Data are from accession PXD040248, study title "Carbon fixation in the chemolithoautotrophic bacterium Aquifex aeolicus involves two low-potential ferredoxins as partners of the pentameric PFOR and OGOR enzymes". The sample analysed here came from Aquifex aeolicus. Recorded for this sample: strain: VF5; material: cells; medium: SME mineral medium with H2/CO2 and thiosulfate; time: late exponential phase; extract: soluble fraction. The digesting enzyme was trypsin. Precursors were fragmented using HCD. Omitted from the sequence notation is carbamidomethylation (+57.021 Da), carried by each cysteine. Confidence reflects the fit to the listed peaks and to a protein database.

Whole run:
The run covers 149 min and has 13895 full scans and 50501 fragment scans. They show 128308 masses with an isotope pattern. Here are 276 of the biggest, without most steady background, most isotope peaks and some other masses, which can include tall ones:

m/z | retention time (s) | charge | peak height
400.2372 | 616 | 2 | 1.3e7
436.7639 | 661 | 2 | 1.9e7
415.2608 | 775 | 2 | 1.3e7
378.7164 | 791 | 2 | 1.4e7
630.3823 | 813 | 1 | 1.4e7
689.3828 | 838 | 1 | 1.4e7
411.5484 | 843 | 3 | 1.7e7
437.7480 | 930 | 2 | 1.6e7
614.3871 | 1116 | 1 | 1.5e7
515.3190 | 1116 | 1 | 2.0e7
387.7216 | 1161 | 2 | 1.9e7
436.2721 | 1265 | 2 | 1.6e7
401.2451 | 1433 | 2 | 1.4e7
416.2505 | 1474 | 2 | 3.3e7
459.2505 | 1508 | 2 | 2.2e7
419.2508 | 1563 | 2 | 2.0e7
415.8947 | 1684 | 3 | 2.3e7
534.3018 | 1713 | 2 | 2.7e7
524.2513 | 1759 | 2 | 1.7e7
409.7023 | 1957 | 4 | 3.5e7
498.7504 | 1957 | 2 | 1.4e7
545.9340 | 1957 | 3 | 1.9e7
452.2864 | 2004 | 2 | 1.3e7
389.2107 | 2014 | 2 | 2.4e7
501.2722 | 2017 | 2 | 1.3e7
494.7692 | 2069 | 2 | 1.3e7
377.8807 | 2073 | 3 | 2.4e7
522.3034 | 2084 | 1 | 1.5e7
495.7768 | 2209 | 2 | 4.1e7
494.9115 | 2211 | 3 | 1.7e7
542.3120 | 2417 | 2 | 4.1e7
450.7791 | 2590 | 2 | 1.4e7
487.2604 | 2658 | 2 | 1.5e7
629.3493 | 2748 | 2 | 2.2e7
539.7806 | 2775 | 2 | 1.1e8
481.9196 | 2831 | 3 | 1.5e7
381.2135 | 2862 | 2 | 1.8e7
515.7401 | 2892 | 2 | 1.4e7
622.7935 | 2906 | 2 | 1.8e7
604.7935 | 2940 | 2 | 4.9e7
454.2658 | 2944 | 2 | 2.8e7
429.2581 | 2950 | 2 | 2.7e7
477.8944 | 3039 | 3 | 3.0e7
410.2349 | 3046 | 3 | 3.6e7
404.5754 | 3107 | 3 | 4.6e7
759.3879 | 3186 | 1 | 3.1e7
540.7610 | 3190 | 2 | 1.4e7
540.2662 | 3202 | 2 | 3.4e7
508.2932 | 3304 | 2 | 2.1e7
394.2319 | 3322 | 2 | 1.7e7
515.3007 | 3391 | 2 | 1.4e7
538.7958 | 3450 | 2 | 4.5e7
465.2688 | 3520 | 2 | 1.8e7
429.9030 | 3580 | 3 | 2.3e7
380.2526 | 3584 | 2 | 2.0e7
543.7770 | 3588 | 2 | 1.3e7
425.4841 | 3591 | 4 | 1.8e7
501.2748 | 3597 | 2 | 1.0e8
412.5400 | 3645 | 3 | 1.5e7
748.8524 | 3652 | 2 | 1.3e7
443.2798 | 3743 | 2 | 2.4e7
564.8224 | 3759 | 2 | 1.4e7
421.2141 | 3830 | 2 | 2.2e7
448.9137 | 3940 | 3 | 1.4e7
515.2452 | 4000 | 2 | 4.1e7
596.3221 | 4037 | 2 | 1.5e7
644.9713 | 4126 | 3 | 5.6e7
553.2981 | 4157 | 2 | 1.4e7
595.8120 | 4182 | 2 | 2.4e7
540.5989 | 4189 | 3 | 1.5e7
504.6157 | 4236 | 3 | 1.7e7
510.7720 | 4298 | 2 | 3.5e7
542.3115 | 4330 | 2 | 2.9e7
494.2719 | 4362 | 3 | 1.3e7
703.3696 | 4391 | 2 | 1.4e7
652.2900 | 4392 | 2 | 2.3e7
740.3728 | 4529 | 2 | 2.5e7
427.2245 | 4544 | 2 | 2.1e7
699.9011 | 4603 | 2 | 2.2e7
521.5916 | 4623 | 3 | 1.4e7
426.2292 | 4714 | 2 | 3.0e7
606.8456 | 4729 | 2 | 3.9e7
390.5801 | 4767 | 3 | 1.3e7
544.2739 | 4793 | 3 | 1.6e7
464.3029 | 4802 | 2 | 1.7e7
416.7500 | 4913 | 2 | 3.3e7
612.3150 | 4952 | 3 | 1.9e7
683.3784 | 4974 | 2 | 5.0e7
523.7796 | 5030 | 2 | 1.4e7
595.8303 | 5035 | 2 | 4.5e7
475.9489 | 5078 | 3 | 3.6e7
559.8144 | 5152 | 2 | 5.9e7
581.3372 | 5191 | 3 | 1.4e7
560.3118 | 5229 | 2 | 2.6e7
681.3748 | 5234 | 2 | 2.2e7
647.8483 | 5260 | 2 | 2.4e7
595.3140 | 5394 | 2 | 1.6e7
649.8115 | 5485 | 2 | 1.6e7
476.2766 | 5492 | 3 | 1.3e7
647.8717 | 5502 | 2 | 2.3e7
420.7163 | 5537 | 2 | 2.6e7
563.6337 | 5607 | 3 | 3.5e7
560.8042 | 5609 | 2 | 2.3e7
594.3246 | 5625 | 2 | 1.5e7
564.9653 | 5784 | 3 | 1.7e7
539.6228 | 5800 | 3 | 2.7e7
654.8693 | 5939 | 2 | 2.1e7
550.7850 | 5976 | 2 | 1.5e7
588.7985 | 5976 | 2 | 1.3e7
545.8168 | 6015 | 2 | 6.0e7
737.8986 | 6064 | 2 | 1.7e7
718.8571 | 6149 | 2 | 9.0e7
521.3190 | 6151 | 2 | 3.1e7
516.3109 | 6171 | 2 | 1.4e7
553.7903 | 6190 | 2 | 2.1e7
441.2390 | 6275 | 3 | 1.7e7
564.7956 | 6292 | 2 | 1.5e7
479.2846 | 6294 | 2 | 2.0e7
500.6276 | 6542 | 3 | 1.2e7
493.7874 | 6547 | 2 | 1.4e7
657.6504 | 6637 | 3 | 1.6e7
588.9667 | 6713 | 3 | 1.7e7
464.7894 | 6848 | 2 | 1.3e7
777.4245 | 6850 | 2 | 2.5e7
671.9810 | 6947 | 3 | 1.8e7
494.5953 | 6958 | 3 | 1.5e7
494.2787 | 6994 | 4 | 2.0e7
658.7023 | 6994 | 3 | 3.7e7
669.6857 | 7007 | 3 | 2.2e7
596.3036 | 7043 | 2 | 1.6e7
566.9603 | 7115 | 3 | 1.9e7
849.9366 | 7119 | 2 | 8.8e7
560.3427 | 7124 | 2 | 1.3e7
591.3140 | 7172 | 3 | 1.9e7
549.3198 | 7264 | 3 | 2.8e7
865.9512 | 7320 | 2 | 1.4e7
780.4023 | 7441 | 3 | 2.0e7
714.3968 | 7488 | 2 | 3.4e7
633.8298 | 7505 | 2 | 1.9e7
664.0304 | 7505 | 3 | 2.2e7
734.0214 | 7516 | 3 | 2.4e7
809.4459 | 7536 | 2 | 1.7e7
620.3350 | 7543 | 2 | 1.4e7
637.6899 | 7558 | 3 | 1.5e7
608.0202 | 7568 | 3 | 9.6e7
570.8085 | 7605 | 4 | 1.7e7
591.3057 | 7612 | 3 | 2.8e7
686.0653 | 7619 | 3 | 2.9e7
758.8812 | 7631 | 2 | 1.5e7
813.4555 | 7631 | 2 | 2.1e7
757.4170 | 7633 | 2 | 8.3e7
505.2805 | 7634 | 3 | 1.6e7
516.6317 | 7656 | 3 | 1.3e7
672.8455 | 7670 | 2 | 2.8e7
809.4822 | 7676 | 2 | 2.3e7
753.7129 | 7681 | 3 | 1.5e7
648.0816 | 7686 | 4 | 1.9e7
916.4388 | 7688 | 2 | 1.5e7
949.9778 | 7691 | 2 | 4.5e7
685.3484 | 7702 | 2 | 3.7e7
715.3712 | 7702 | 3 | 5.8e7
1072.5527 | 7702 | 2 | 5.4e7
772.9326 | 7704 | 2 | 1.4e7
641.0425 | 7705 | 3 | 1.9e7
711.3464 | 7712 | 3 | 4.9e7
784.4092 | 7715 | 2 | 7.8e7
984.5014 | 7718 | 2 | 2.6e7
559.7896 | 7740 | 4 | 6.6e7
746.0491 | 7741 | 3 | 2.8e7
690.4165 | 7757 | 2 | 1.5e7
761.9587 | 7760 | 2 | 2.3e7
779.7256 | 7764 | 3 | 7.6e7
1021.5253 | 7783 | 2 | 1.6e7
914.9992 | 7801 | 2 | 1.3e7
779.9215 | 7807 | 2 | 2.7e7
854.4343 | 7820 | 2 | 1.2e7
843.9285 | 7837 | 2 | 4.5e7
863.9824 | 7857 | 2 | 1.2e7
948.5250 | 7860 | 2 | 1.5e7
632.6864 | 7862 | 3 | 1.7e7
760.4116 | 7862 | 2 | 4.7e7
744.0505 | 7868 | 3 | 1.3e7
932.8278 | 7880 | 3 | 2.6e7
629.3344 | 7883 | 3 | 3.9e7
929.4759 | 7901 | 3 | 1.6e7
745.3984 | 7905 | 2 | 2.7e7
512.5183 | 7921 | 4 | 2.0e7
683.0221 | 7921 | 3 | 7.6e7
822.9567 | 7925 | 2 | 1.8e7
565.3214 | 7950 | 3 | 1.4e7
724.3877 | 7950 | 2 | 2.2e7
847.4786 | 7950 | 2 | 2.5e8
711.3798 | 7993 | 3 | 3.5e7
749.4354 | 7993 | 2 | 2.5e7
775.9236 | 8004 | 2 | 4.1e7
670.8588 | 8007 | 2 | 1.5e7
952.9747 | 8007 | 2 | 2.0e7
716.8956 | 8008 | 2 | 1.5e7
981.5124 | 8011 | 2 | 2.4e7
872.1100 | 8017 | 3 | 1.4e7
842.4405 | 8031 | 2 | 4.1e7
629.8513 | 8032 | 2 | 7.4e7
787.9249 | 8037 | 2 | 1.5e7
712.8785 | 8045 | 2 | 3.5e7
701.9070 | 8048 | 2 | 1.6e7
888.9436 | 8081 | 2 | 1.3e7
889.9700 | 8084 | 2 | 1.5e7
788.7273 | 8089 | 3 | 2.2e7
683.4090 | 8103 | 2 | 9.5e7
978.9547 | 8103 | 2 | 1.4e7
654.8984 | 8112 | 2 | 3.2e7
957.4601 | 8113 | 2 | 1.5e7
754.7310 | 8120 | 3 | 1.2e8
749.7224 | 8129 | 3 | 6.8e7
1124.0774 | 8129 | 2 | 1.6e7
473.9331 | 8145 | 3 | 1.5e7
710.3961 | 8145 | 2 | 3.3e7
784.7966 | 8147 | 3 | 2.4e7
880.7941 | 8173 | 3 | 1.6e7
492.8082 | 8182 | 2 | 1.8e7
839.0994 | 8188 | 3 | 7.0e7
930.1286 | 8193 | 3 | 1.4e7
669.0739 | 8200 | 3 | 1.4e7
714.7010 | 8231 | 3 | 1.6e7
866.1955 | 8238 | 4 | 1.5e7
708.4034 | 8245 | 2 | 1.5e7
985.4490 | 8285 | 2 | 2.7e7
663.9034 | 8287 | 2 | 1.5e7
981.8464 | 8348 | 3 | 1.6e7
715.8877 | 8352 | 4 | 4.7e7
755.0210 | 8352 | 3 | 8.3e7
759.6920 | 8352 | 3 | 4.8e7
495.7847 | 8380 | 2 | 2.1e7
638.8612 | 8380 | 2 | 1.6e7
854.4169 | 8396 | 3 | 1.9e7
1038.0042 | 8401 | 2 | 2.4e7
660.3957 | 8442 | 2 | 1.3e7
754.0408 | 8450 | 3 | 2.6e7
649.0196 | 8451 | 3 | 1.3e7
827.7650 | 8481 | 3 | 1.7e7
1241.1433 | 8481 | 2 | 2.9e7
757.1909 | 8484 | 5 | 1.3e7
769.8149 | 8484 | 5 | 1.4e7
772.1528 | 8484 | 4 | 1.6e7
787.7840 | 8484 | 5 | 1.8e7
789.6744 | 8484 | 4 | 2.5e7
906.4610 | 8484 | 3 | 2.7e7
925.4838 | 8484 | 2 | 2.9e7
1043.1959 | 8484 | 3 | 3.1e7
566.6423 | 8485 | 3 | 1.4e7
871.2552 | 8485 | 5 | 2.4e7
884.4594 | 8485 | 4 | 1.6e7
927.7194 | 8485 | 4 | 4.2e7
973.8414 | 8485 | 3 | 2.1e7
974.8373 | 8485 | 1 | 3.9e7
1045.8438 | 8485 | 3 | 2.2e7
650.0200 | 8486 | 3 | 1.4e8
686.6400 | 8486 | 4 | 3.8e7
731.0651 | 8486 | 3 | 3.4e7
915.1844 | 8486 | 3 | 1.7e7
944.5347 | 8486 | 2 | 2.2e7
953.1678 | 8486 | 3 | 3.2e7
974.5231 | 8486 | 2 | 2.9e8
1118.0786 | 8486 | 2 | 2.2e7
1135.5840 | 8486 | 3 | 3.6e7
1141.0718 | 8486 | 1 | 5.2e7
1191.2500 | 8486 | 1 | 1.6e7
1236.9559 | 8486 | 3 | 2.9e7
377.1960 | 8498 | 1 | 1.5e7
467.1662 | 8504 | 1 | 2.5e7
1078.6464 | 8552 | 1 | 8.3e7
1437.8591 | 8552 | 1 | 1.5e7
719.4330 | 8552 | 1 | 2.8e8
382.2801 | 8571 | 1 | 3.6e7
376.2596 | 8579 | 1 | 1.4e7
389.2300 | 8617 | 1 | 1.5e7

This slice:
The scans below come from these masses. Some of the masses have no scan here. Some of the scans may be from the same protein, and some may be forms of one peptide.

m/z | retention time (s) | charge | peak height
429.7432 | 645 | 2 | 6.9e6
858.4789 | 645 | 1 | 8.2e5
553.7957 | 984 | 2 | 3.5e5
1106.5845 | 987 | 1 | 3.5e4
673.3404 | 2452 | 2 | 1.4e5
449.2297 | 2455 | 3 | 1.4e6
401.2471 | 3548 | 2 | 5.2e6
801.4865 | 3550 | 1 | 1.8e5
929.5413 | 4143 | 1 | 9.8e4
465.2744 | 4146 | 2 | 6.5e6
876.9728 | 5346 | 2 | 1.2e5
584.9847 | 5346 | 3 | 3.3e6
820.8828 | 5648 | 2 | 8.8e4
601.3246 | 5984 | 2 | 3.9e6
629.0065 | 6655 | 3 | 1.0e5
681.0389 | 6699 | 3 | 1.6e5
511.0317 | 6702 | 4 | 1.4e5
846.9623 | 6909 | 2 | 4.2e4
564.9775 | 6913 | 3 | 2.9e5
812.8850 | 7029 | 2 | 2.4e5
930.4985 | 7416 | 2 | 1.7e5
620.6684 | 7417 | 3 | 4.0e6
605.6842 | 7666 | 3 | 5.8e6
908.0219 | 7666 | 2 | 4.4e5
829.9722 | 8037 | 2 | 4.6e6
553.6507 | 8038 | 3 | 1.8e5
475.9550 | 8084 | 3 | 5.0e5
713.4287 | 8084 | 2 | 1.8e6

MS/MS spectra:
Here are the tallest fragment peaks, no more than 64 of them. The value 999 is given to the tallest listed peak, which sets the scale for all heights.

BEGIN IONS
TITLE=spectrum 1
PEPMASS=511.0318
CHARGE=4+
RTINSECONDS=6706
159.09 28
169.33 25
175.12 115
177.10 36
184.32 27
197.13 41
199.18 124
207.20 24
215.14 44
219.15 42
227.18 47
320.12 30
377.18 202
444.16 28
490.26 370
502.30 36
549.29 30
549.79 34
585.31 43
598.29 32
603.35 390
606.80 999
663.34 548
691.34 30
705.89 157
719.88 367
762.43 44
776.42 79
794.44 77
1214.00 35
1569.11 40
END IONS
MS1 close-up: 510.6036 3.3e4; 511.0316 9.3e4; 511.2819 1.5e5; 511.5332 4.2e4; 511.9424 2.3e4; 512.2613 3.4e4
Possible peptides:
#1 RVEEAVREGADIIILSDR (confidence 90%)
Protein: Glutamate synthase [NADPH] large chain (gltB, O67512)
Peak assignments: 606.80 (b11^2); 663.34 (b12^2); 603.35 (y5); 490.26 (y4); 719.88 (b13^2); 377.18 (y3); 199.18 (internal II-CO); 175.12 (y1); 776.42 (b14^2); 227.18 (internal II); 549.79 (b10^2 iso1); 598.29 (b11-NH3^2); 549.29 (b10^2)

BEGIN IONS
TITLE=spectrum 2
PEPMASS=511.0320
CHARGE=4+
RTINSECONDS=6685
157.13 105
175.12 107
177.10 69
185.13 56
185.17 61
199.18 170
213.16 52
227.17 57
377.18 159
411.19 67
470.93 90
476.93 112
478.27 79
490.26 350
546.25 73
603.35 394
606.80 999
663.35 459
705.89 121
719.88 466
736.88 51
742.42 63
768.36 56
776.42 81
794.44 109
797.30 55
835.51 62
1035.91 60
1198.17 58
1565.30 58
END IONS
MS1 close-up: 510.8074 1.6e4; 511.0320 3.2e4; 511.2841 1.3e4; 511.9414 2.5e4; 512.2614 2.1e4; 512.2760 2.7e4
The same precursor as scan 1 and at about the same time. Recurring here: scan 1's b11^2, b12^2, b13^2, y1, y3, y4 and y5.
Possible peptides:
#1 RVEEAVREGADIIILSDR (confidence 90%)
Protein: Glutamate synthase [NADPH] large chain (gltB, O67512)
Peak assignments: 606.80 (b11^2); 719.88 (b13^2); 663.35 (b12^2); 603.35 (y5); 490.26 (y4); 199.18 (internal II-CO); 377.18 (y3); 175.12 (y1); 227.17 (internal II)

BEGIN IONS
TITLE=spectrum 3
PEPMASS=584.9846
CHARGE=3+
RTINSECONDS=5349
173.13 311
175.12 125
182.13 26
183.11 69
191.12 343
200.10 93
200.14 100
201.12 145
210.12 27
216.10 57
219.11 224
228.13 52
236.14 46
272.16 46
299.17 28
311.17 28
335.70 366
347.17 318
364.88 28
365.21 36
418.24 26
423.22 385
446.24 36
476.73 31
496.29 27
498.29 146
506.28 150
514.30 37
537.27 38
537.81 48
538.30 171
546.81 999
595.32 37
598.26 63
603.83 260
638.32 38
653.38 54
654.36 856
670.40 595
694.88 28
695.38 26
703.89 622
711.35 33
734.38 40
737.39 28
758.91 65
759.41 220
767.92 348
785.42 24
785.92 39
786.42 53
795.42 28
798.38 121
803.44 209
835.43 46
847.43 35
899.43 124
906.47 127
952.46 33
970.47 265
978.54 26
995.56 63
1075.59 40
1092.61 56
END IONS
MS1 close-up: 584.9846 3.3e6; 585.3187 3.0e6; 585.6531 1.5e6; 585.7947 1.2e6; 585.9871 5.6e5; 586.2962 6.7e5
Possible peptides:
#1 FAQVTNPPIDPIRER (confidence 99%)
Protein: Glutamate synthase [NADPH] large chain (gltB, O67512)
Peak assignments: 546.81 (y9^2); 654.36 (y11^2); 703.89 (y12^2); 670.40 (y5); 423.22 (internal PPID); 335.70 (y5^2); 767.92 (y13^2); 191.12 (a2); 347.17 (b3); 603.83 (y10^2); 219.11 (b2); 759.41 (y13-NH3^2); 803.44 (y14^2); 538.30 (y9-NH3^2); 498.29 (y8^2); 175.12 (y1); 200.14 (internal QV-CO); 200.10 (internal AQ); 758.91 (y13-H2O^2); 995.56 (y8); 216.10 (internal TN); 1092.61 (y9); 653.38 (y5-NH3); 228.13 (internal QV); 537.81 (y9-H2O^2); 1075.59 (y9-NH3); 595.32 (y10-NH3^2); 446.24 (b4); 694.88 (y12-H2O^2); 299.17 (internal AQV); 496.29 (internal PIRE); 418.24 (a4); 978.54 (y8-NH3); 695.38 (y12-NH3^2); 785.42 (y6)
Likely co-fragmented peptide: TVATSIEM(ox)FR, charge 2, m/z 585.79; its peaks: 201.12 (b2); 272.16 (b3); 598.26 (y4); 711.35 (y5); 798.38 (y6); 899.43 (y7); 970.47 (y8)

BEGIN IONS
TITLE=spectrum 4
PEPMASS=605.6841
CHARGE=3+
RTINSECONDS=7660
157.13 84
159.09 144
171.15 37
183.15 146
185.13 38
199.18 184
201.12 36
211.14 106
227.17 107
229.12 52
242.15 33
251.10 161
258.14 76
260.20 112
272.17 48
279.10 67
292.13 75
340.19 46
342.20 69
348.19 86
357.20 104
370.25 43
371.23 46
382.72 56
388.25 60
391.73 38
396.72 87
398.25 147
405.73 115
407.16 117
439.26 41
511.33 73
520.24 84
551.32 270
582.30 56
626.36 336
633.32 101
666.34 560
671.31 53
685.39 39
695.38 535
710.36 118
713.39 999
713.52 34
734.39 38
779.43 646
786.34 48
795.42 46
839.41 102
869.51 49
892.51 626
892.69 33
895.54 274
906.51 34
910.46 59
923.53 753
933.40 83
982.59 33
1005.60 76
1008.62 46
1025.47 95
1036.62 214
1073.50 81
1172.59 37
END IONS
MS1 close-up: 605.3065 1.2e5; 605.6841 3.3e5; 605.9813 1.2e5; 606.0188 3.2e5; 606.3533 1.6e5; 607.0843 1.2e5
Possible peptides:
#1 RLQIDSPILLDYQLK (confidence 99%)
Protein: Glutamate synthase [NADPH] large chain (gltB, O67512)
Peak assignments: 713.39 (b6); 923.53 (b8); 779.43 (y6); 892.51 (y7); 666.34 (y5); 695.38 (b6-H2O); 626.36 (b5); 895.54 (a8); 551.32 (y4); 1036.62 (b9); 199.18 (internal IL-CO); 251.10 (internal DY-CO); 398.25 (b3); 183.15 (internal PI-CO); 407.16 (internal DYQ); 405.73 (b7^2); 260.20 (y2); 227.17 (internal IL); 211.14 (internal PI); 357.20 (b6^2); 396.72 (b7-H2O^2); 348.19 (b6-H2O^2); 520.24 (internal LDYQ); 1005.60 (y8); 292.13 (internal YQ); 511.33 (b4); 342.20 (internal LLD); 279.10 (internal DY); 388.25 (y3); 229.12 (internal ID); 371.23 (y3-NH3); 1008.62 (a9); 370.25 (y3-H2O); 685.39 (a6); 201.12 (internal ID-CO); 242.15 (internal LQ)

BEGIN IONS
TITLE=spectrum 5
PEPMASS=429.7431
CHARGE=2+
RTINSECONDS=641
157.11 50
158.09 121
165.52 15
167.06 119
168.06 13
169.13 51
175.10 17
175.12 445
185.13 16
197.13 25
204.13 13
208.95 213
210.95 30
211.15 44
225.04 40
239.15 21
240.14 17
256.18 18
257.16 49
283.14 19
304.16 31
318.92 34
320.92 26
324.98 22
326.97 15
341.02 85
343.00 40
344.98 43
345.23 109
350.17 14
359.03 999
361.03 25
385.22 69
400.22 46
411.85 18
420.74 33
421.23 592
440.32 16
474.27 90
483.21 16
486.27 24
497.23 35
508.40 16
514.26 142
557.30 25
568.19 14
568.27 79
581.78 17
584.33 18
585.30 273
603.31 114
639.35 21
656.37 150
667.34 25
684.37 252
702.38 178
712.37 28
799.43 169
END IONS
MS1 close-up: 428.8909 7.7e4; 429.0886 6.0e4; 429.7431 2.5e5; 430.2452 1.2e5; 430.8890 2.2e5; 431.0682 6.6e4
Possible peptides:
#1 RVEEAVR (confidence 99%)
Protein: Glutamate synthase [NADPH] large chain (gltB, O67512)
Peak assignments: 421.23 (p-NH3^2); 175.12 (y1); 585.30 (b5); 684.37 (b6); 702.38 (y6); 656.37 (a6); 514.26 (b4); 158.09 (y1-NH3); 603.31 (y5); 345.23 (y3); 474.27 (y4); 568.27 (b5-NH3); 385.22 (b3); 157.11 (y1-H2O); 257.16 (y2-NH3); 497.23 (b4-NH3); 420.74 (p-H2O^2); 557.30 (a5); 667.34 (b6-NH3); 486.27 (a4); 239.15 (b2-NH3); 256.18 (b2)

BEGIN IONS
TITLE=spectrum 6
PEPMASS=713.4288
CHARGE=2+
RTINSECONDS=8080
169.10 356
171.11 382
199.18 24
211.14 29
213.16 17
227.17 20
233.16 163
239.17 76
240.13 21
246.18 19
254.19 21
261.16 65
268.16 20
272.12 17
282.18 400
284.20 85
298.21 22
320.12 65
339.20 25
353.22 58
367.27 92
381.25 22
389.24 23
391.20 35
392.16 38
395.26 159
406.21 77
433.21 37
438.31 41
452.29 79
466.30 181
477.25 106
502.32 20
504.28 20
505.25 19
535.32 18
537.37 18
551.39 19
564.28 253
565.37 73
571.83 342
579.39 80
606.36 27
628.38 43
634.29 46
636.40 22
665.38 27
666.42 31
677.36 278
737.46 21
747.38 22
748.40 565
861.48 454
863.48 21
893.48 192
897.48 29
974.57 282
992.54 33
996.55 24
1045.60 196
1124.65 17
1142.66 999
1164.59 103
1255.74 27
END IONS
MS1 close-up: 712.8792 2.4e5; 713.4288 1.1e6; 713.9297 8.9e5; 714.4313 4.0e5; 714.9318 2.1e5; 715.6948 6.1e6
Possible peptides:
#1 VAIPALLALSACVK (confidence 99%)
Protein: Glutamate synthase [NADPH] large chain (gltB, O67512)
Peak assignments: 1142.66 (y11); 748.40 (y7); 861.48 (y8); 282.18 (internal AIP); 171.11 (b2); 169.10 (internal PA); 571.83 (y11^2); 974.57 (y9); 677.36 (y6); 564.28 (y5); 1045.60 (y10); 466.30 (internal PALLA); 395.26 (internal IPAL); 477.25 (y4); 284.20 (b3); 579.39 (internal PALLAL); 452.29 (b5); 406.21 (y3); 565.37 (b6); 353.22 (internal AIPA); 628.38 (y12^2); 211.14 (internal IP); 1255.74 (y12); 199.18 (internal LL-CO); 381.25 (b4); 298.21 (internal ALL); 227.17 (internal LL); 246.18 (y2); 537.37 (a6); 1124.65 (y11-H2O)
Likely co-fragmented peptide: LFGDVPMYIELK, charge 2, m/z 712.88; its peaks: 261.16 (b2); 389.24 (y3); 433.21 (b4); 502.32 (y4); 665.38 (y5); 893.48 (y7); 992.54 (y8); 1164.59 (y10)

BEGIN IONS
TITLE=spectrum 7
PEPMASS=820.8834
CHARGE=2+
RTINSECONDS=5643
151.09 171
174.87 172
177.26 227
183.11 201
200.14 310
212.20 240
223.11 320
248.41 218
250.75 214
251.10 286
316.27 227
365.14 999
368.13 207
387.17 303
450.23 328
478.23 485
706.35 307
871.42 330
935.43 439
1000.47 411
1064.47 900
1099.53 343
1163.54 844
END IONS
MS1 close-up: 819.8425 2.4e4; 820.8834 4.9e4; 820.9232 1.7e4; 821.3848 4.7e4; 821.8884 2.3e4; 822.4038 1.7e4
Possible peptides:
#1 SYNIVELQDM(ox)AGER (confidence 90%)
Protein: Glutamate synthase [NADPH] large chain (gltB, O67512)
Peak assignments: 365.14 (b3); 1064.47 (y9); 1163.54 (y10); 478.23 (b4); 935.43 (y8); 1000.47 (y9-CH4SO); 1099.53 (y10-CH4SO); 450.23 (a4); 223.11 (a2); 706.35 (b6); 251.10 (b2)

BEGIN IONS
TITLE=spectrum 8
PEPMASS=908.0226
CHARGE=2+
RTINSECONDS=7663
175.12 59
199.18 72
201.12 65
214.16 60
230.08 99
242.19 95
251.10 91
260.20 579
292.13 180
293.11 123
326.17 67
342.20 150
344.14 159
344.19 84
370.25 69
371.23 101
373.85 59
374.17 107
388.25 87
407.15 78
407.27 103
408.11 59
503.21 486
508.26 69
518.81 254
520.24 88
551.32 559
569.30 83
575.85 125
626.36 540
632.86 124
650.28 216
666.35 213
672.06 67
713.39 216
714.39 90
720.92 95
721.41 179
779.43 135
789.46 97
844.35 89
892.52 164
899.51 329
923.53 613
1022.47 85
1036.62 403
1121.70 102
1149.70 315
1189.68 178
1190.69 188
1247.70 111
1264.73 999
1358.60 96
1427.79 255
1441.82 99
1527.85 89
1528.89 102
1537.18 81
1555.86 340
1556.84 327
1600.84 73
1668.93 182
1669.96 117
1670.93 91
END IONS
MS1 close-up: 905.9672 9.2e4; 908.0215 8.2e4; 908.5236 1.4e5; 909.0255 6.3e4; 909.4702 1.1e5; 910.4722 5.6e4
The same neutral mass as scan 4, in a different charge state and at about the same time. The peaks in common include that scan's b8, b9, y2, y3, y4, y5, y6 and y7.
Possible peptides:
#1 RLQIDSPILLDYQLK (confidence 99%)
Protein: Glutamate synthase [NADPH] large chain (gltB, O67512)
Peak assignments: 1264.73 (b11); 923.53 (b8); 260.20 (y2); 551.32 (y4); 626.36 (b5); 1036.62 (b9); 1555.86 (b13); 899.51 (p-NH3^2); 1149.70 (b10); 1427.79 (b12); 518.81 (b9^2); 713.39 (b6); 666.35 (y5); 1190.69 (y10 iso1); 1668.93 (b14); 292.13 (internal YQ); 1189.68 (y10); 892.52 (y7); 342.20 (internal LLD); 779.43 (y6); 632.86 (b11^2); 1247.70 (b11-NH3); 1121.70 (a10); 371.23 (y3-NH3); 242.19 (y2-H2O); 1527.85 (y13-H2O); 520.24 (internal LDYQ); 388.25 (y3); 407.15 (internal DYQ); 370.25 (y3-H2O)

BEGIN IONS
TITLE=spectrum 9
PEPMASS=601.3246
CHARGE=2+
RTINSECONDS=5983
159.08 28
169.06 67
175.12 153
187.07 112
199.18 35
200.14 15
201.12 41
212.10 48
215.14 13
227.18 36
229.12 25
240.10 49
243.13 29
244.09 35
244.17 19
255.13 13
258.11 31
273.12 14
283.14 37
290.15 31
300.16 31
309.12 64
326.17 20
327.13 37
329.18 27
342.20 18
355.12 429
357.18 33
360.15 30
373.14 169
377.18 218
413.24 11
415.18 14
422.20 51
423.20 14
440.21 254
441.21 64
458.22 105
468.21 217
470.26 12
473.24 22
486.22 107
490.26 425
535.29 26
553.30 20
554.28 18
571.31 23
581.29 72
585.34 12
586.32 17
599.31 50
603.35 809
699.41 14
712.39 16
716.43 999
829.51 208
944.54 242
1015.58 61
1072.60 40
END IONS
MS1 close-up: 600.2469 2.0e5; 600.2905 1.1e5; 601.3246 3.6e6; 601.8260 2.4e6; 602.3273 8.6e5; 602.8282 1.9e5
Compared with scan 1, this peptide measures about 839.46 Da lighter. Recurring here: scan 1's y1, y3, y4 and y5.
Possible peptides:
#1 EGADIIILSDR (confidence 99%)
Protein: Glutamate synthase [NADPH] large chain (gltB, O67512)
Peak assignments: 716.43 (y6); 603.35 (y5); 355.12 (b4-H2O); 490.26 (y4); 944.54 (y8); 377.18 (y3); 468.21 (b5-H2O); 829.51 (y7); 373.14 (b4); 175.12 (y1); 187.07 (b2); 486.22 (b5); 458.22 (a5); 581.29 (b6-H2O); 169.06 (b2-H2O); 1015.58 (y9); 599.31 (b6); 240.10 (b3-H2O); 201.12 (internal LS); 1072.60 (y10); 227.18 (internal II); 244.09 (internal GAD); 199.18 (internal II-CO); 357.18 (internal GADI); 300.16 (internal ADI); 290.15 (y2); 258.11 (b3); 360.15 (y3-NH3); 159.08 (a2); 229.12 (internal DI); 571.31 (a6); 473.24 (y4-NH3); 342.20 (internal DII); 586.32 (y5-NH3); 712.39 (b7); 273.12 (y2-NH3); 699.41 (y6-NH3); 585.34 (y5-H2O); 413.24 (internal ADII)

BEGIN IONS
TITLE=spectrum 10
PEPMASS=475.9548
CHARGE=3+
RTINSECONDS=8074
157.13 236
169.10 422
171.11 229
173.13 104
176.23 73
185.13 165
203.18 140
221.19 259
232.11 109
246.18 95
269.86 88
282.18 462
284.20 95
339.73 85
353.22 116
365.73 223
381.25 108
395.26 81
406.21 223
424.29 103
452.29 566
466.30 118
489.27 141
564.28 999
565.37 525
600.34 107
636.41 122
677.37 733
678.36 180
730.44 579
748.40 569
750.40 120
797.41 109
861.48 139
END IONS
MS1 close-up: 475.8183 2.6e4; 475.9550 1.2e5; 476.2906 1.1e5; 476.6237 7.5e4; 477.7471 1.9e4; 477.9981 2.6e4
The same neutral mass as scan 6, at another charge and at about the same time. The peaks in common include that scan's b5, b6, y2, y3, y5, y6, y7 and y8.
Possible peptides:
#1 VAIPALLALSACVK (confidence 99%)
Protein: Glutamate synthase [NADPH] large chain (gltB, O67512)
Peak assignments: 564.28 (y5); 677.37 (y6); 748.40 (y7); 452.29 (b5); 565.37 (b6); 282.18 (internal AIP); 169.10 (internal PA); 157.13 (internal AI-CO); 171.11 (b2); 406.21 (y3); 185.13 (internal AI); 861.48 (y8); 466.30 (internal PALLA); 353.22 (internal AIPA); 381.25 (b4); 424.29 (a5); 284.20 (b3); 246.18 (y2); 395.26 (internal IPAL)

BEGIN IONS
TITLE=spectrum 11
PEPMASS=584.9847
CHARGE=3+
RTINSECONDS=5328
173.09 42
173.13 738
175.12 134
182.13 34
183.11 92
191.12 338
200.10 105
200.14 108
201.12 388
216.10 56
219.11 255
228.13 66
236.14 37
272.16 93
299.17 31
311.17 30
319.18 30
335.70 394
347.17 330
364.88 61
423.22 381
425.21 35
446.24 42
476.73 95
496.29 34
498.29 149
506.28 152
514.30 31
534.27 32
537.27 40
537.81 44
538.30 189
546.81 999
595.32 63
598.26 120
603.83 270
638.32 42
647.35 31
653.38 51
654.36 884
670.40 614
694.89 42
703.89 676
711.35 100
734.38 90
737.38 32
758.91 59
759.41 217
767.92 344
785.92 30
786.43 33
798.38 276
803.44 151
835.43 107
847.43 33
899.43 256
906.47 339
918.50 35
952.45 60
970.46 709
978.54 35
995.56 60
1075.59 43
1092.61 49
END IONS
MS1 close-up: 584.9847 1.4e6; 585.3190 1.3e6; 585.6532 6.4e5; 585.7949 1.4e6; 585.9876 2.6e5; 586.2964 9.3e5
Same precursor as scan 3 and at about the same time. Shared peaks include that scan's y8^2, y9, y9^2, y10^2, y11^2, y12^2, y13^2 and y14^2.
Possible peptides:
#1 FAQVTNPPIDPIRER (confidence 99%)
Protein: Glutamate synthase [NADPH] large chain (gltB, O67512)
Peak assignments: 546.81 (y9^2); 654.36 (y11^2); 703.89 (y12^2); 670.40 (y5); 335.70 (y5^2); 423.22 (internal PPID); 767.92 (y13^2); 191.12 (a2); 347.17 (b3); 603.83 (y10^2); 219.11 (b2); 759.41 (y13-NH3^2); 538.30 (y9-NH3^2); 803.44 (y14^2); 498.29 (y8^2); 175.12 (y1); 200.14 (internal QV-CO); 200.10 (internal AQ); 228.13 (internal QV); 595.32 (y10-NH3^2); 995.56 (y8); 758.91 (y13-H2O^2); 216.10 (internal TN); 653.38 (y5-NH3); 1092.61 (y9); 537.81 (y9-H2O^2); 1075.59 (y9-NH3); 694.89 (y12-H2O^2); 446.24 (b4); 978.54 (y8-NH3); 496.29 (internal PIRE); 299.17 (internal AQV); 319.18 (a3)
Likely co-fragmented peptide: TVATSIEM(ox)FR, charge 2, m/z 585.79; its peaks: 201.12 (b2); 272.16 (b3); 598.26 (y4); 711.35 (y5); 798.38 (y6); 899.43 (y7); 970.46 (y8)

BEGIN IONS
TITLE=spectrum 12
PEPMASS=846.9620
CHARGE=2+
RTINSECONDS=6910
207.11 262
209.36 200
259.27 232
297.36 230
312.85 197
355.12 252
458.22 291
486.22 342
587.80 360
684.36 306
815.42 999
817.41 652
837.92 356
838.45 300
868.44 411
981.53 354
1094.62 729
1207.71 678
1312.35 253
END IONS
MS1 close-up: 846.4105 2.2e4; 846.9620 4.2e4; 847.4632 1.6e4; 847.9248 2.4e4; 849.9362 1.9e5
Against scan 9, the neutral mass is about 491.27 Da heavier. Recurring here: that scan's b5. Moved by the same mass: that scan's y3 to 868.44 (y7 here), y4 to 981.53 (y8 here), y5 to 1094.62 (y9 here), y6 to 1207.71 (y10 here).
Possible peptides:
#1 EGADIIILSDRYISK (confidence 90%)
Protein: Glutamate synthase [NADPH] large chain (gltB, O67512)
Peak assignments: 1094.62 (y9); 1207.71 (y10); 868.44 (y7); 981.53 (y8); 486.22 (b5); 838.45 (p-NH3^2); 355.12 (b4-H2O)

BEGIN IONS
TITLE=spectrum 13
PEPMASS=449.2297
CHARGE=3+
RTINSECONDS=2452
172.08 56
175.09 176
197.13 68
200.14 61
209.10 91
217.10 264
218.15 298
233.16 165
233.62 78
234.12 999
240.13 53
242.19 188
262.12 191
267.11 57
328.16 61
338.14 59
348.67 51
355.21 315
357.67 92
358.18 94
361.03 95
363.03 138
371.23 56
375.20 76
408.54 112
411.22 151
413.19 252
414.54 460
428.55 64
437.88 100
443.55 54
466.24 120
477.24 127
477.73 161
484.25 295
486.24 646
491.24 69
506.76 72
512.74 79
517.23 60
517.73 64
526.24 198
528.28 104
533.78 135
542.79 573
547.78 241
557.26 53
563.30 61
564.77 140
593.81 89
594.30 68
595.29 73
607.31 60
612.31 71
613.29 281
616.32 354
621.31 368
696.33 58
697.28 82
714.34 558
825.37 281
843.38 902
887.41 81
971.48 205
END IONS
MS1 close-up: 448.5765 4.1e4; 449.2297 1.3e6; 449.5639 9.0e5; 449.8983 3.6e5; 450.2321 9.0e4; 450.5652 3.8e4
Possible peptides:
#1 NFLKETEEHAK (confidence 99%)
Protein: Glutamate synthase [NADPH] large chain (gltB, O67512)
Peak assignments: 234.12 (a2); 843.38 (y7); 486.24 (y8^2); 542.79 (y9^2); 714.34 (y6); 616.32 (y10^2); 355.21 (y3); 218.15 (y2); 484.25 (y4); 613.29 (y5); 825.37 (y7-H2O); 413.19 (y7-H2O^2); 971.48 (y8); 262.12 (b2); 242.19 (internal LK); 477.73 (y8-NH3^2); 411.22 (y10^3); 564.77 (b9^2); 533.78 (y9-H2O^2); 477.24 (y8-H2O^2); 466.24 (y4-H2O); 358.18 (b3-NH3); 357.67 (y6^2); 209.10 (internal HA); 233.62 (y4-H2O^2); 375.20 (b3); 595.29 (y5-H2O); 200.14 (y2-H2O); 607.31 (y10-H2O^2); 338.14 (internal EHA); 696.33 (y6-H2O); 267.11 (internal EH); 371.23 (internal LKE); 443.55 (p-NH3^3); 348.67 (y6-H2O^2)

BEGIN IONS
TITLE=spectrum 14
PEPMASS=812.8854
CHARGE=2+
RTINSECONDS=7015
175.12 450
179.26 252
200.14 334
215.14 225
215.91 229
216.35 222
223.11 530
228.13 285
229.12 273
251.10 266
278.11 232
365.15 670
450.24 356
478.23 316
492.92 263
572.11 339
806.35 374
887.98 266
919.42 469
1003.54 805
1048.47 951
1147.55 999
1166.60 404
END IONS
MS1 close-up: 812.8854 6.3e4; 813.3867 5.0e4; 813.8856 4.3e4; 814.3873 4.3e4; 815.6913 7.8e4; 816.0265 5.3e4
Relative to scan 7, the neutral mass is about 16.00 Da lighter. The peaks in common include that scan's b2, b3 and b4. Shifted by that mass: scan 7's y8 to 919.42, y9 to 1048.47, y10 to 1147.55.
Possible peptides:
#1 SYNIVELQDMAGER (confidence 99%)
Protein: Glutamate synthase [NADPH] large chain (gltB, O67512)
Peak assignments: 1147.55 (y10); 1048.47 (y9); 365.15 (b3); 223.11 (a2); 919.42 (y8); 175.12 (y1); 806.35 (y7); 450.24 (a4); 200.14 (internal NI-CO); 478.23 (b4); 228.13 (internal NI); 251.10 (b2); 278.11 (internal YN)

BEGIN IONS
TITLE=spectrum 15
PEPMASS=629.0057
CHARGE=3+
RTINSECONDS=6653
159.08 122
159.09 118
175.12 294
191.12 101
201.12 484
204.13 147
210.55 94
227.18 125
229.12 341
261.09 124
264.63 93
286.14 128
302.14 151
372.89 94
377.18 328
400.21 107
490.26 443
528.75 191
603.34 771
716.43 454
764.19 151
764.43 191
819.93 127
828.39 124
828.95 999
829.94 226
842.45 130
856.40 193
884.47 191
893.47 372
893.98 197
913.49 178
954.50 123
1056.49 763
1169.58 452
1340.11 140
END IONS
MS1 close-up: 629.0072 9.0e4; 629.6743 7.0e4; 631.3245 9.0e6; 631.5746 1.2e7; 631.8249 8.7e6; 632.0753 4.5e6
Relative to scan 1, the neutral mass is about 156.10 Da lighter. Shared peaks include scan 1's y1, y3, y4 and y5. Moved by the same mass, divided by the ion's charge: scan 1's b11^2 to 528.75 (b10^2 here).
Possible peptides:
#1 VEEAVREGADIIILSDR (confidence 99%)
Protein: Glutamate synthase [NADPH] large chain (gltB, O67512)
Peak assignments: 828.95 (y15^2); 603.34 (y5); 1056.49 (b10); 201.12 (a2); 716.43 (y6); 1169.58 (b11); 490.26 (y4); 893.47 (y16^2); 229.12 (b2); 377.18 (y3); 175.12 (y1); 528.75 (b10^2); 764.43 (y14^2); 884.47 (y16-H2O^2); 819.93 (y15-H2O^2); 227.18 (internal II)

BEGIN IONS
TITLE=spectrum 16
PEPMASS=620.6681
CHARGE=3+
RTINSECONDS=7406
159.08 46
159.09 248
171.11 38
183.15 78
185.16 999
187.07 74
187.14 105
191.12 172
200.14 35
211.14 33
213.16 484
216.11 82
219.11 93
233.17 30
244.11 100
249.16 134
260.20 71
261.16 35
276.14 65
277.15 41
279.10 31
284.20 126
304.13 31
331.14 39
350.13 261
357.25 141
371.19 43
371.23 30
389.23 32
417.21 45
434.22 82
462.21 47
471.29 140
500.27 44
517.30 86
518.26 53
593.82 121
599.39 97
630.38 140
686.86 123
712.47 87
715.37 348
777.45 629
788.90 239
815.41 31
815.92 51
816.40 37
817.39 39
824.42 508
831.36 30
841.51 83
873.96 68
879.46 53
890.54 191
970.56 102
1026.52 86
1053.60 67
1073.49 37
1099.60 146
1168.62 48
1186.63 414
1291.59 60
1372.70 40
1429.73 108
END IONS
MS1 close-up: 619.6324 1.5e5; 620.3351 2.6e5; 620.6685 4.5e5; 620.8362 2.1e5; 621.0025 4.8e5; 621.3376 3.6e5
Possible peptides:
#1 LVAFGWSEEEIKNPIK (confidence 99%)
Protein: Glutamate synthase [NADPH] large chain (gltB, O67512)
Peak assignments: 185.16 (a2); 824.42 (y14^2); 213.16 (b2); 1186.63 (y10); 715.37 (y12^2); 159.09 (immonium W); 788.90 (y13^2); 191.12 (internal AF-CO); 1099.60 (y9); 357.25 (y3); 471.29 (y4); 284.20 (b3); 686.86 (y11^2); 593.82 (y10^2); 1429.73 (y12); 970.56 (y8); 244.11 (internal GW); 599.39 (y5); 219.11 (internal AF); 712.47 (y6); 841.51 (y7); 216.11 (internal GW-CO); 183.15 (internal PI-CO); 260.20 (y2); 873.96 (y15^2); 276.14 (internal AFG); 815.92 (y14-NH3^2); 1168.62 (y10-H2O); 462.21 (internal AFGW); 500.27 (internal EEIK); 1372.70 (y11); 331.14 (internal GWS); 171.11 (internal VA); 211.14 (internal PI); 815.41 (y14-H2O^2); 371.23 (internal EIK)

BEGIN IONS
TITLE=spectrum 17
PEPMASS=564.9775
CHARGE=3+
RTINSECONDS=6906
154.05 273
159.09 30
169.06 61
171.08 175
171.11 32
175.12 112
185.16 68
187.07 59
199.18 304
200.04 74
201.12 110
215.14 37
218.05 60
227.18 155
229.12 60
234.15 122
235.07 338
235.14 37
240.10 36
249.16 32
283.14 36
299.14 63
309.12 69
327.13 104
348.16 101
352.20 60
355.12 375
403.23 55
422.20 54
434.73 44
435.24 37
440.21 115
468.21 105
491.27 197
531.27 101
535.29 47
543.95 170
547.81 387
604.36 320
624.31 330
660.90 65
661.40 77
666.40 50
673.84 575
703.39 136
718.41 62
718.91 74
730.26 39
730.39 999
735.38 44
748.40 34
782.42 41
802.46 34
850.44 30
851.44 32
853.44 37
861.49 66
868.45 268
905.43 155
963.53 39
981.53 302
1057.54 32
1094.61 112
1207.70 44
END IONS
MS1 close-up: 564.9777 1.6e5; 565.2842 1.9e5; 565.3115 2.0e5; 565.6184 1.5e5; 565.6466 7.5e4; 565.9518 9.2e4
The same neutral mass as scan 12, in a different charge state and at about the same time. Shared peaks include scan 12's y7, y8, y9 and y10.
Possible peptides:
#1 EGADIIILSDRYISK (confidence 99%)
Protein: Glutamate synthase [NADPH] large chain (gltB, O67512)
Peak assignments: 730.39 (b13^2); 673.84 (b12^2); 547.81 (y9^2); 355.12 (b4-H2O); 604.36 (y10^2); 199.18 (internal II-CO); 981.53 (y8); 868.45 (y7); 491.27 (y8^2); 227.18 (internal II); 234.15 (y2); 1094.61 (y9); 201.12 (internal LS); 468.21 (b5-H2O); 661.40 (y11^2 iso1); 718.91 (y12^2 iso1); 660.90 (y11^2); 718.41 (y12^2); 169.06 (b2-H2O); 229.12 (internal DI); 187.07 (b2); 666.40 (y5); 434.73 (y7^2); 1207.70 (y10); 963.53 (y8-H2O); 240.10 (b3-H2O); 851.44 (y7-NH3); 850.44 (y7-H2O)

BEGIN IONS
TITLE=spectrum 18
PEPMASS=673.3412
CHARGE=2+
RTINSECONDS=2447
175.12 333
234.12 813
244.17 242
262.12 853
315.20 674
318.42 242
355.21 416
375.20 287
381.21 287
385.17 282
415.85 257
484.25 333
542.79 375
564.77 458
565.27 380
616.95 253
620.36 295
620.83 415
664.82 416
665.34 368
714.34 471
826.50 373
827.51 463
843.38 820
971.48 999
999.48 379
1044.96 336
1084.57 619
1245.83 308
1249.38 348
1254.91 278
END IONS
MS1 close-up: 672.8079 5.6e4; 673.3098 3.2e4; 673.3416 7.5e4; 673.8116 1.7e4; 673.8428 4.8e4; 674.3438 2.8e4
Same neutral mass as scan 13, at another charge and at about the same time. Recurring here: that scan's b3, b9^2, y3, y4, y6, y7, y8 and y9^2.
Possible peptides:
#1 NFLKETEEHAK (confidence 99%)
Protein: Glutamate synthase [NADPH] large chain (gltB, O67512)
Peak assignments: 971.48 (y8); 262.12 (b2); 843.38 (y7); 234.12 (a2); 1084.57 (y9); 714.34 (y6); 564.77 (b9^2); 355.21 (y3); 664.82 (p-NH3^2); 542.79 (y9^2); 484.25 (y4); 375.20 (b3)

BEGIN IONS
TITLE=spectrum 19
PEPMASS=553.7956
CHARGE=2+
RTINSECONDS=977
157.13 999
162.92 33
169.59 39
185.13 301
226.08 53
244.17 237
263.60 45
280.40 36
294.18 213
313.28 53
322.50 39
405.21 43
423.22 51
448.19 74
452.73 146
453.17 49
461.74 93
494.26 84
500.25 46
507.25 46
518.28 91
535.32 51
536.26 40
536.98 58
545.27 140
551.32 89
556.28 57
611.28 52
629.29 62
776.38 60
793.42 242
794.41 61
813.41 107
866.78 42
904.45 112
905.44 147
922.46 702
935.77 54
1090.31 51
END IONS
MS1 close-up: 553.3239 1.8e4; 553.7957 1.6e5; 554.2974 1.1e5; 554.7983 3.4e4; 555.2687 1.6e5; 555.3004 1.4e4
Possible peptides:
#1 AIENQKEFK (confidence 99%)
Protein: Glutamate synthase [NADPH] large chain (gltB, O67512)
Peak assignments: 157.13 (a2); 922.46 (y7); 185.13 (b2); 793.42 (y6); 294.18 (y2); 905.44 (y7-NH3); 452.73 (y7-H2O^2); 904.45 (y7-H2O); 813.41 (b7); 461.74 (y7^2); 518.28 (y8^2); 551.32 (y4); 556.28 (b5); 423.22 (y3); 500.25 (internal ENQK); 405.21 (y3-H2O)

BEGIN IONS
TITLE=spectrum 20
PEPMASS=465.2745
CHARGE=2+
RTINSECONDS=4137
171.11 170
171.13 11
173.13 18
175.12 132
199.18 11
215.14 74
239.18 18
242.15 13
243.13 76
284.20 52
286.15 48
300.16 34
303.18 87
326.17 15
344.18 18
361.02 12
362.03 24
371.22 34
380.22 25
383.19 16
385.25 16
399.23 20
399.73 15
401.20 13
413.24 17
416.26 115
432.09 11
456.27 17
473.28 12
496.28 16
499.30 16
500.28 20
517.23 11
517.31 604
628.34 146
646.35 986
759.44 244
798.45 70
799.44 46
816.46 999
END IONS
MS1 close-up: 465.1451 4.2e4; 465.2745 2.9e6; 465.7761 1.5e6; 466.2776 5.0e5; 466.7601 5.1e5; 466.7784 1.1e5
Possible peptides:
#1 LGIETLQR (confidence 99%)
Protein: Glutamate synthase [NADPH] large chain (gltB, O67512)
Peak assignments: 816.46 (y7); 646.35 (y5); 517.31 (y4); 759.44 (y6); 171.11 (b2); 628.34 (y5-H2O); 175.12 (y1); 416.26 (y3); 303.18 (y2); 243.13 (internal IE); 215.14 (internal TL); 798.45 (y7-H2O); 284.20 (b3); 286.15 (y2-NH3); 300.16 (internal GIE); 371.22 (y6-H2O^2); 380.22 (y6^2); 399.23 (y3-NH3); 500.28 (y4-NH3); 344.18 (internal IET); 456.27 (p-H2O^2); 413.24 (b4); 499.30 (y4-H2O); 385.25 (a4); 496.28 (b5-H2O); 326.17 (internal IET-H2O); 399.73 (y7-H2O^2); 401.20 (internal GIET); 242.15 (internal LQ)

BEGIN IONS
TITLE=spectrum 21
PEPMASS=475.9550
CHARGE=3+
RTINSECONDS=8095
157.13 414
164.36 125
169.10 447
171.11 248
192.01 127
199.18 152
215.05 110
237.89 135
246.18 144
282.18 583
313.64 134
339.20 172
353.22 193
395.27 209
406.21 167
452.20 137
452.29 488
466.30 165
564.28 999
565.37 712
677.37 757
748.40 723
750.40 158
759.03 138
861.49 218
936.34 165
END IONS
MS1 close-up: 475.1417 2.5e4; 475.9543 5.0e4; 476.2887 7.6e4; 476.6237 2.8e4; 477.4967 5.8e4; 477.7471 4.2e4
Same neutral mass as scan 6, at another charge and at about the same time. Recurring here: scan 6's b5, b6, y2, y3, y5, y6, y7 and y8.
Possible peptides:
#1 VAIPALLALSACVK (confidence 99%)
Protein: Glutamate synthase [NADPH] large chain (gltB, O67512)
Peak assignments: 564.28 (y5); 677.37 (y6); 748.40 (y7); 565.37 (b6); 282.18 (internal AIP); 452.29 (b5); 169.10 (internal PA); 171.11 (b2); 861.49 (y8); 395.27 (internal IPAL); 353.22 (internal AIPA); 406.21 (y3); 466.30 (internal PALLA); 246.18 (y2)

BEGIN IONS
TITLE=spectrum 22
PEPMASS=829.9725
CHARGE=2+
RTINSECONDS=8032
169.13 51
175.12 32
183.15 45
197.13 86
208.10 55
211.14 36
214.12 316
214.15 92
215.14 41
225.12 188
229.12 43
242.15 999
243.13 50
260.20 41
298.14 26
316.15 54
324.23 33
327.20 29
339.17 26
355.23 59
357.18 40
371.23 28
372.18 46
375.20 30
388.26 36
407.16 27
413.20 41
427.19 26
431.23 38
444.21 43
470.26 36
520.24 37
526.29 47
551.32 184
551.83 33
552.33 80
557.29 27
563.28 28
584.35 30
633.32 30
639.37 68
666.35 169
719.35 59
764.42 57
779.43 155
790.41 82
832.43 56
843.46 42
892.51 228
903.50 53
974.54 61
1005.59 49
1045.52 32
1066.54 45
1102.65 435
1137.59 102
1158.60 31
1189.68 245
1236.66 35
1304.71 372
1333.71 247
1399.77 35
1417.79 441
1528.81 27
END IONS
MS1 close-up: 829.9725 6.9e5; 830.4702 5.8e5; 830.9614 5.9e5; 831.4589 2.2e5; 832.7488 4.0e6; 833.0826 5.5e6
Compared with scan 4, this peptide measures about 156.10 Da lighter. Recurring here: that scan's y2, y3, y4, y5, y6, y7 and y8. Moved by the same mass: scan 4's b3 to 242.15 (b2 here), b4 to 355.23 (b3 here), b5 to 470.26 (b4 here), b6 to 557.29 (b5 here).
Possible peptides:
#1 LQIDSPILLDYQLK (confidence 99%)
Protein: Glutamate synthase [NADPH] large chain (gltB, O67512)
Peak assignments: 242.15 (b2); 1417.79 (y12); 1102.65 (y9); 1304.71 (y11); 1189.68 (y10); 892.51 (y7); 225.12 (b2-NH3); 551.32 (y4); 666.35 (y5); 779.43 (y6); 214.15 (a2); 355.23 (b3); 764.42 (y13-H2O^2); 316.15 (internal IDS); 1005.59 (y8); 183.15 (internal PI-CO); 229.12 (internal ID); 444.21 (internal QIDS); 413.20 (internal IDSP); 260.20 (y2); 357.18 (internal QID); 520.24 (internal LDYQ); 388.26 (y3); 470.26 (b4); 211.14 (internal PI); 551.83 (y9^2); 324.23 (internal PIL); 371.23 (y3-NH3); 407.16 (internal DYQ); 557.29 (b5); 298.14 (internal IDS-H2O)
Likely co-fragmented peptide: VNIPVYALGGITWEK, charge 2, m/z 830.46; its peaks: 214.12 (b2); 327.20 (b3); 563.28 (y4); 790.41 (y7); 903.50 (y8); 974.54 (y9); 1137.59 (y10); 1236.66 (y11); 1333.71 (y12)

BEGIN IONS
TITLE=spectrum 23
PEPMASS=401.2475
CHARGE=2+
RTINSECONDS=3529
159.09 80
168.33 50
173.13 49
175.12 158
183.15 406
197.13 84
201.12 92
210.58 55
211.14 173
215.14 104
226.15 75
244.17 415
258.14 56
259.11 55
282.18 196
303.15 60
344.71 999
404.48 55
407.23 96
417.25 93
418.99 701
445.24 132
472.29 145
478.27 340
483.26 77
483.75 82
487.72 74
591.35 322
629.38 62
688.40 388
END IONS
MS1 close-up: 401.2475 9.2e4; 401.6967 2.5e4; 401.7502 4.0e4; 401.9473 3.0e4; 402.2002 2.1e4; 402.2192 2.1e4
Possible peptides:
#1 IPIAYPK (confidence 99%)
Protein: Glutamate synthase [NADPH] large chain (gltB, O67512)
Peak assignments: 344.71 (y6^2); 244.17 (y2); 183.15 (a2); 688.40 (y6); 478.27 (y4); 591.35 (y5); 282.18 (internal PIA); 211.14 (b2); 445.24 (internal PIAY); 407.23 (y3); 226.15 (y2-H2O)

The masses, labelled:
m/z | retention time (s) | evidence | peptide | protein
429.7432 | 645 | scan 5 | RVEEAVR | gltB
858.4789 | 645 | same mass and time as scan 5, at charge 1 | RVEEAVR | gltB
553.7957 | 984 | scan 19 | AIENQKEFK | gltB
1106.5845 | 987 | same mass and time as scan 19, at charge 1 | AIENQKEFK | gltB
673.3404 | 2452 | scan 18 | NFLKETEEHAK | gltB
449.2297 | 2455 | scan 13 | NFLKETEEHAK | gltB
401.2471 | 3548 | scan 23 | IPIAYPK | gltB
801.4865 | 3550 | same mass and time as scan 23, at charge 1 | IPIAYPK | gltB
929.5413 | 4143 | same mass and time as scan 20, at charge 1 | LGIETLQR | gltB
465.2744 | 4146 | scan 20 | LGIETLQR | gltB
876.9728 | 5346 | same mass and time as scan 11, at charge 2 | FAQVTNPPIDPIRER | gltB
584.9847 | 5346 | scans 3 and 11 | FAQVTNPPIDPIRER | gltB
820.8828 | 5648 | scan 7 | SYNIVELQDM(ox)AGER | gltB
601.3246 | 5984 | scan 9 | EGADIIILSDR | gltB
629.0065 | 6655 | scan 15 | VEEAVREGADIIILSDR | gltB
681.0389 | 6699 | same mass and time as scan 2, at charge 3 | RVEEAVREGADIIILSDR | gltB
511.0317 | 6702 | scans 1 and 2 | RVEEAVREGADIIILSDR | gltB
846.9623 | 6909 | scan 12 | EGADIIILSDRYISK | gltB
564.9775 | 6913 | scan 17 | EGADIIILSDRYISK | gltB
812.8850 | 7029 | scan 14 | SYNIVELQDMAGER | gltB
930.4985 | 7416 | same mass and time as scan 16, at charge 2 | LVAFGWSEEEIKNPIK | gltB
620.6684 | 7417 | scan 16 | LVAFGWSEEEIKNPIK | gltB
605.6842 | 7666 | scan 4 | RLQIDSPILLDYQLK | gltB
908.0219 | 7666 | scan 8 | RLQIDSPILLDYQLK | gltB
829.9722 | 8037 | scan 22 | LQIDSPILLDYQLK | gltB
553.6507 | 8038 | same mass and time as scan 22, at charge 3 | LQIDSPILLDYQLK | gltB
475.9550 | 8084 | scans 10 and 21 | VAIPALLALSACVK | gltB
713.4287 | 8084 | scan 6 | VAIPALLALSACVK | gltB

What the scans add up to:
- Scans 1, 2, 3, 4, 5, 6, 7, 8, 9, 10, 11, 12, 13, 14, 15, 16, 17, 18, 19, 20, 21, 22 and 23: 15 peptides of Glutamate synthase [NADPH] large chain (gltB, O67512). These scans cover residues 445-460, 497-511, 525-559, 563-569, 572-585, 606-635 and 638-651 of its 1493 residues.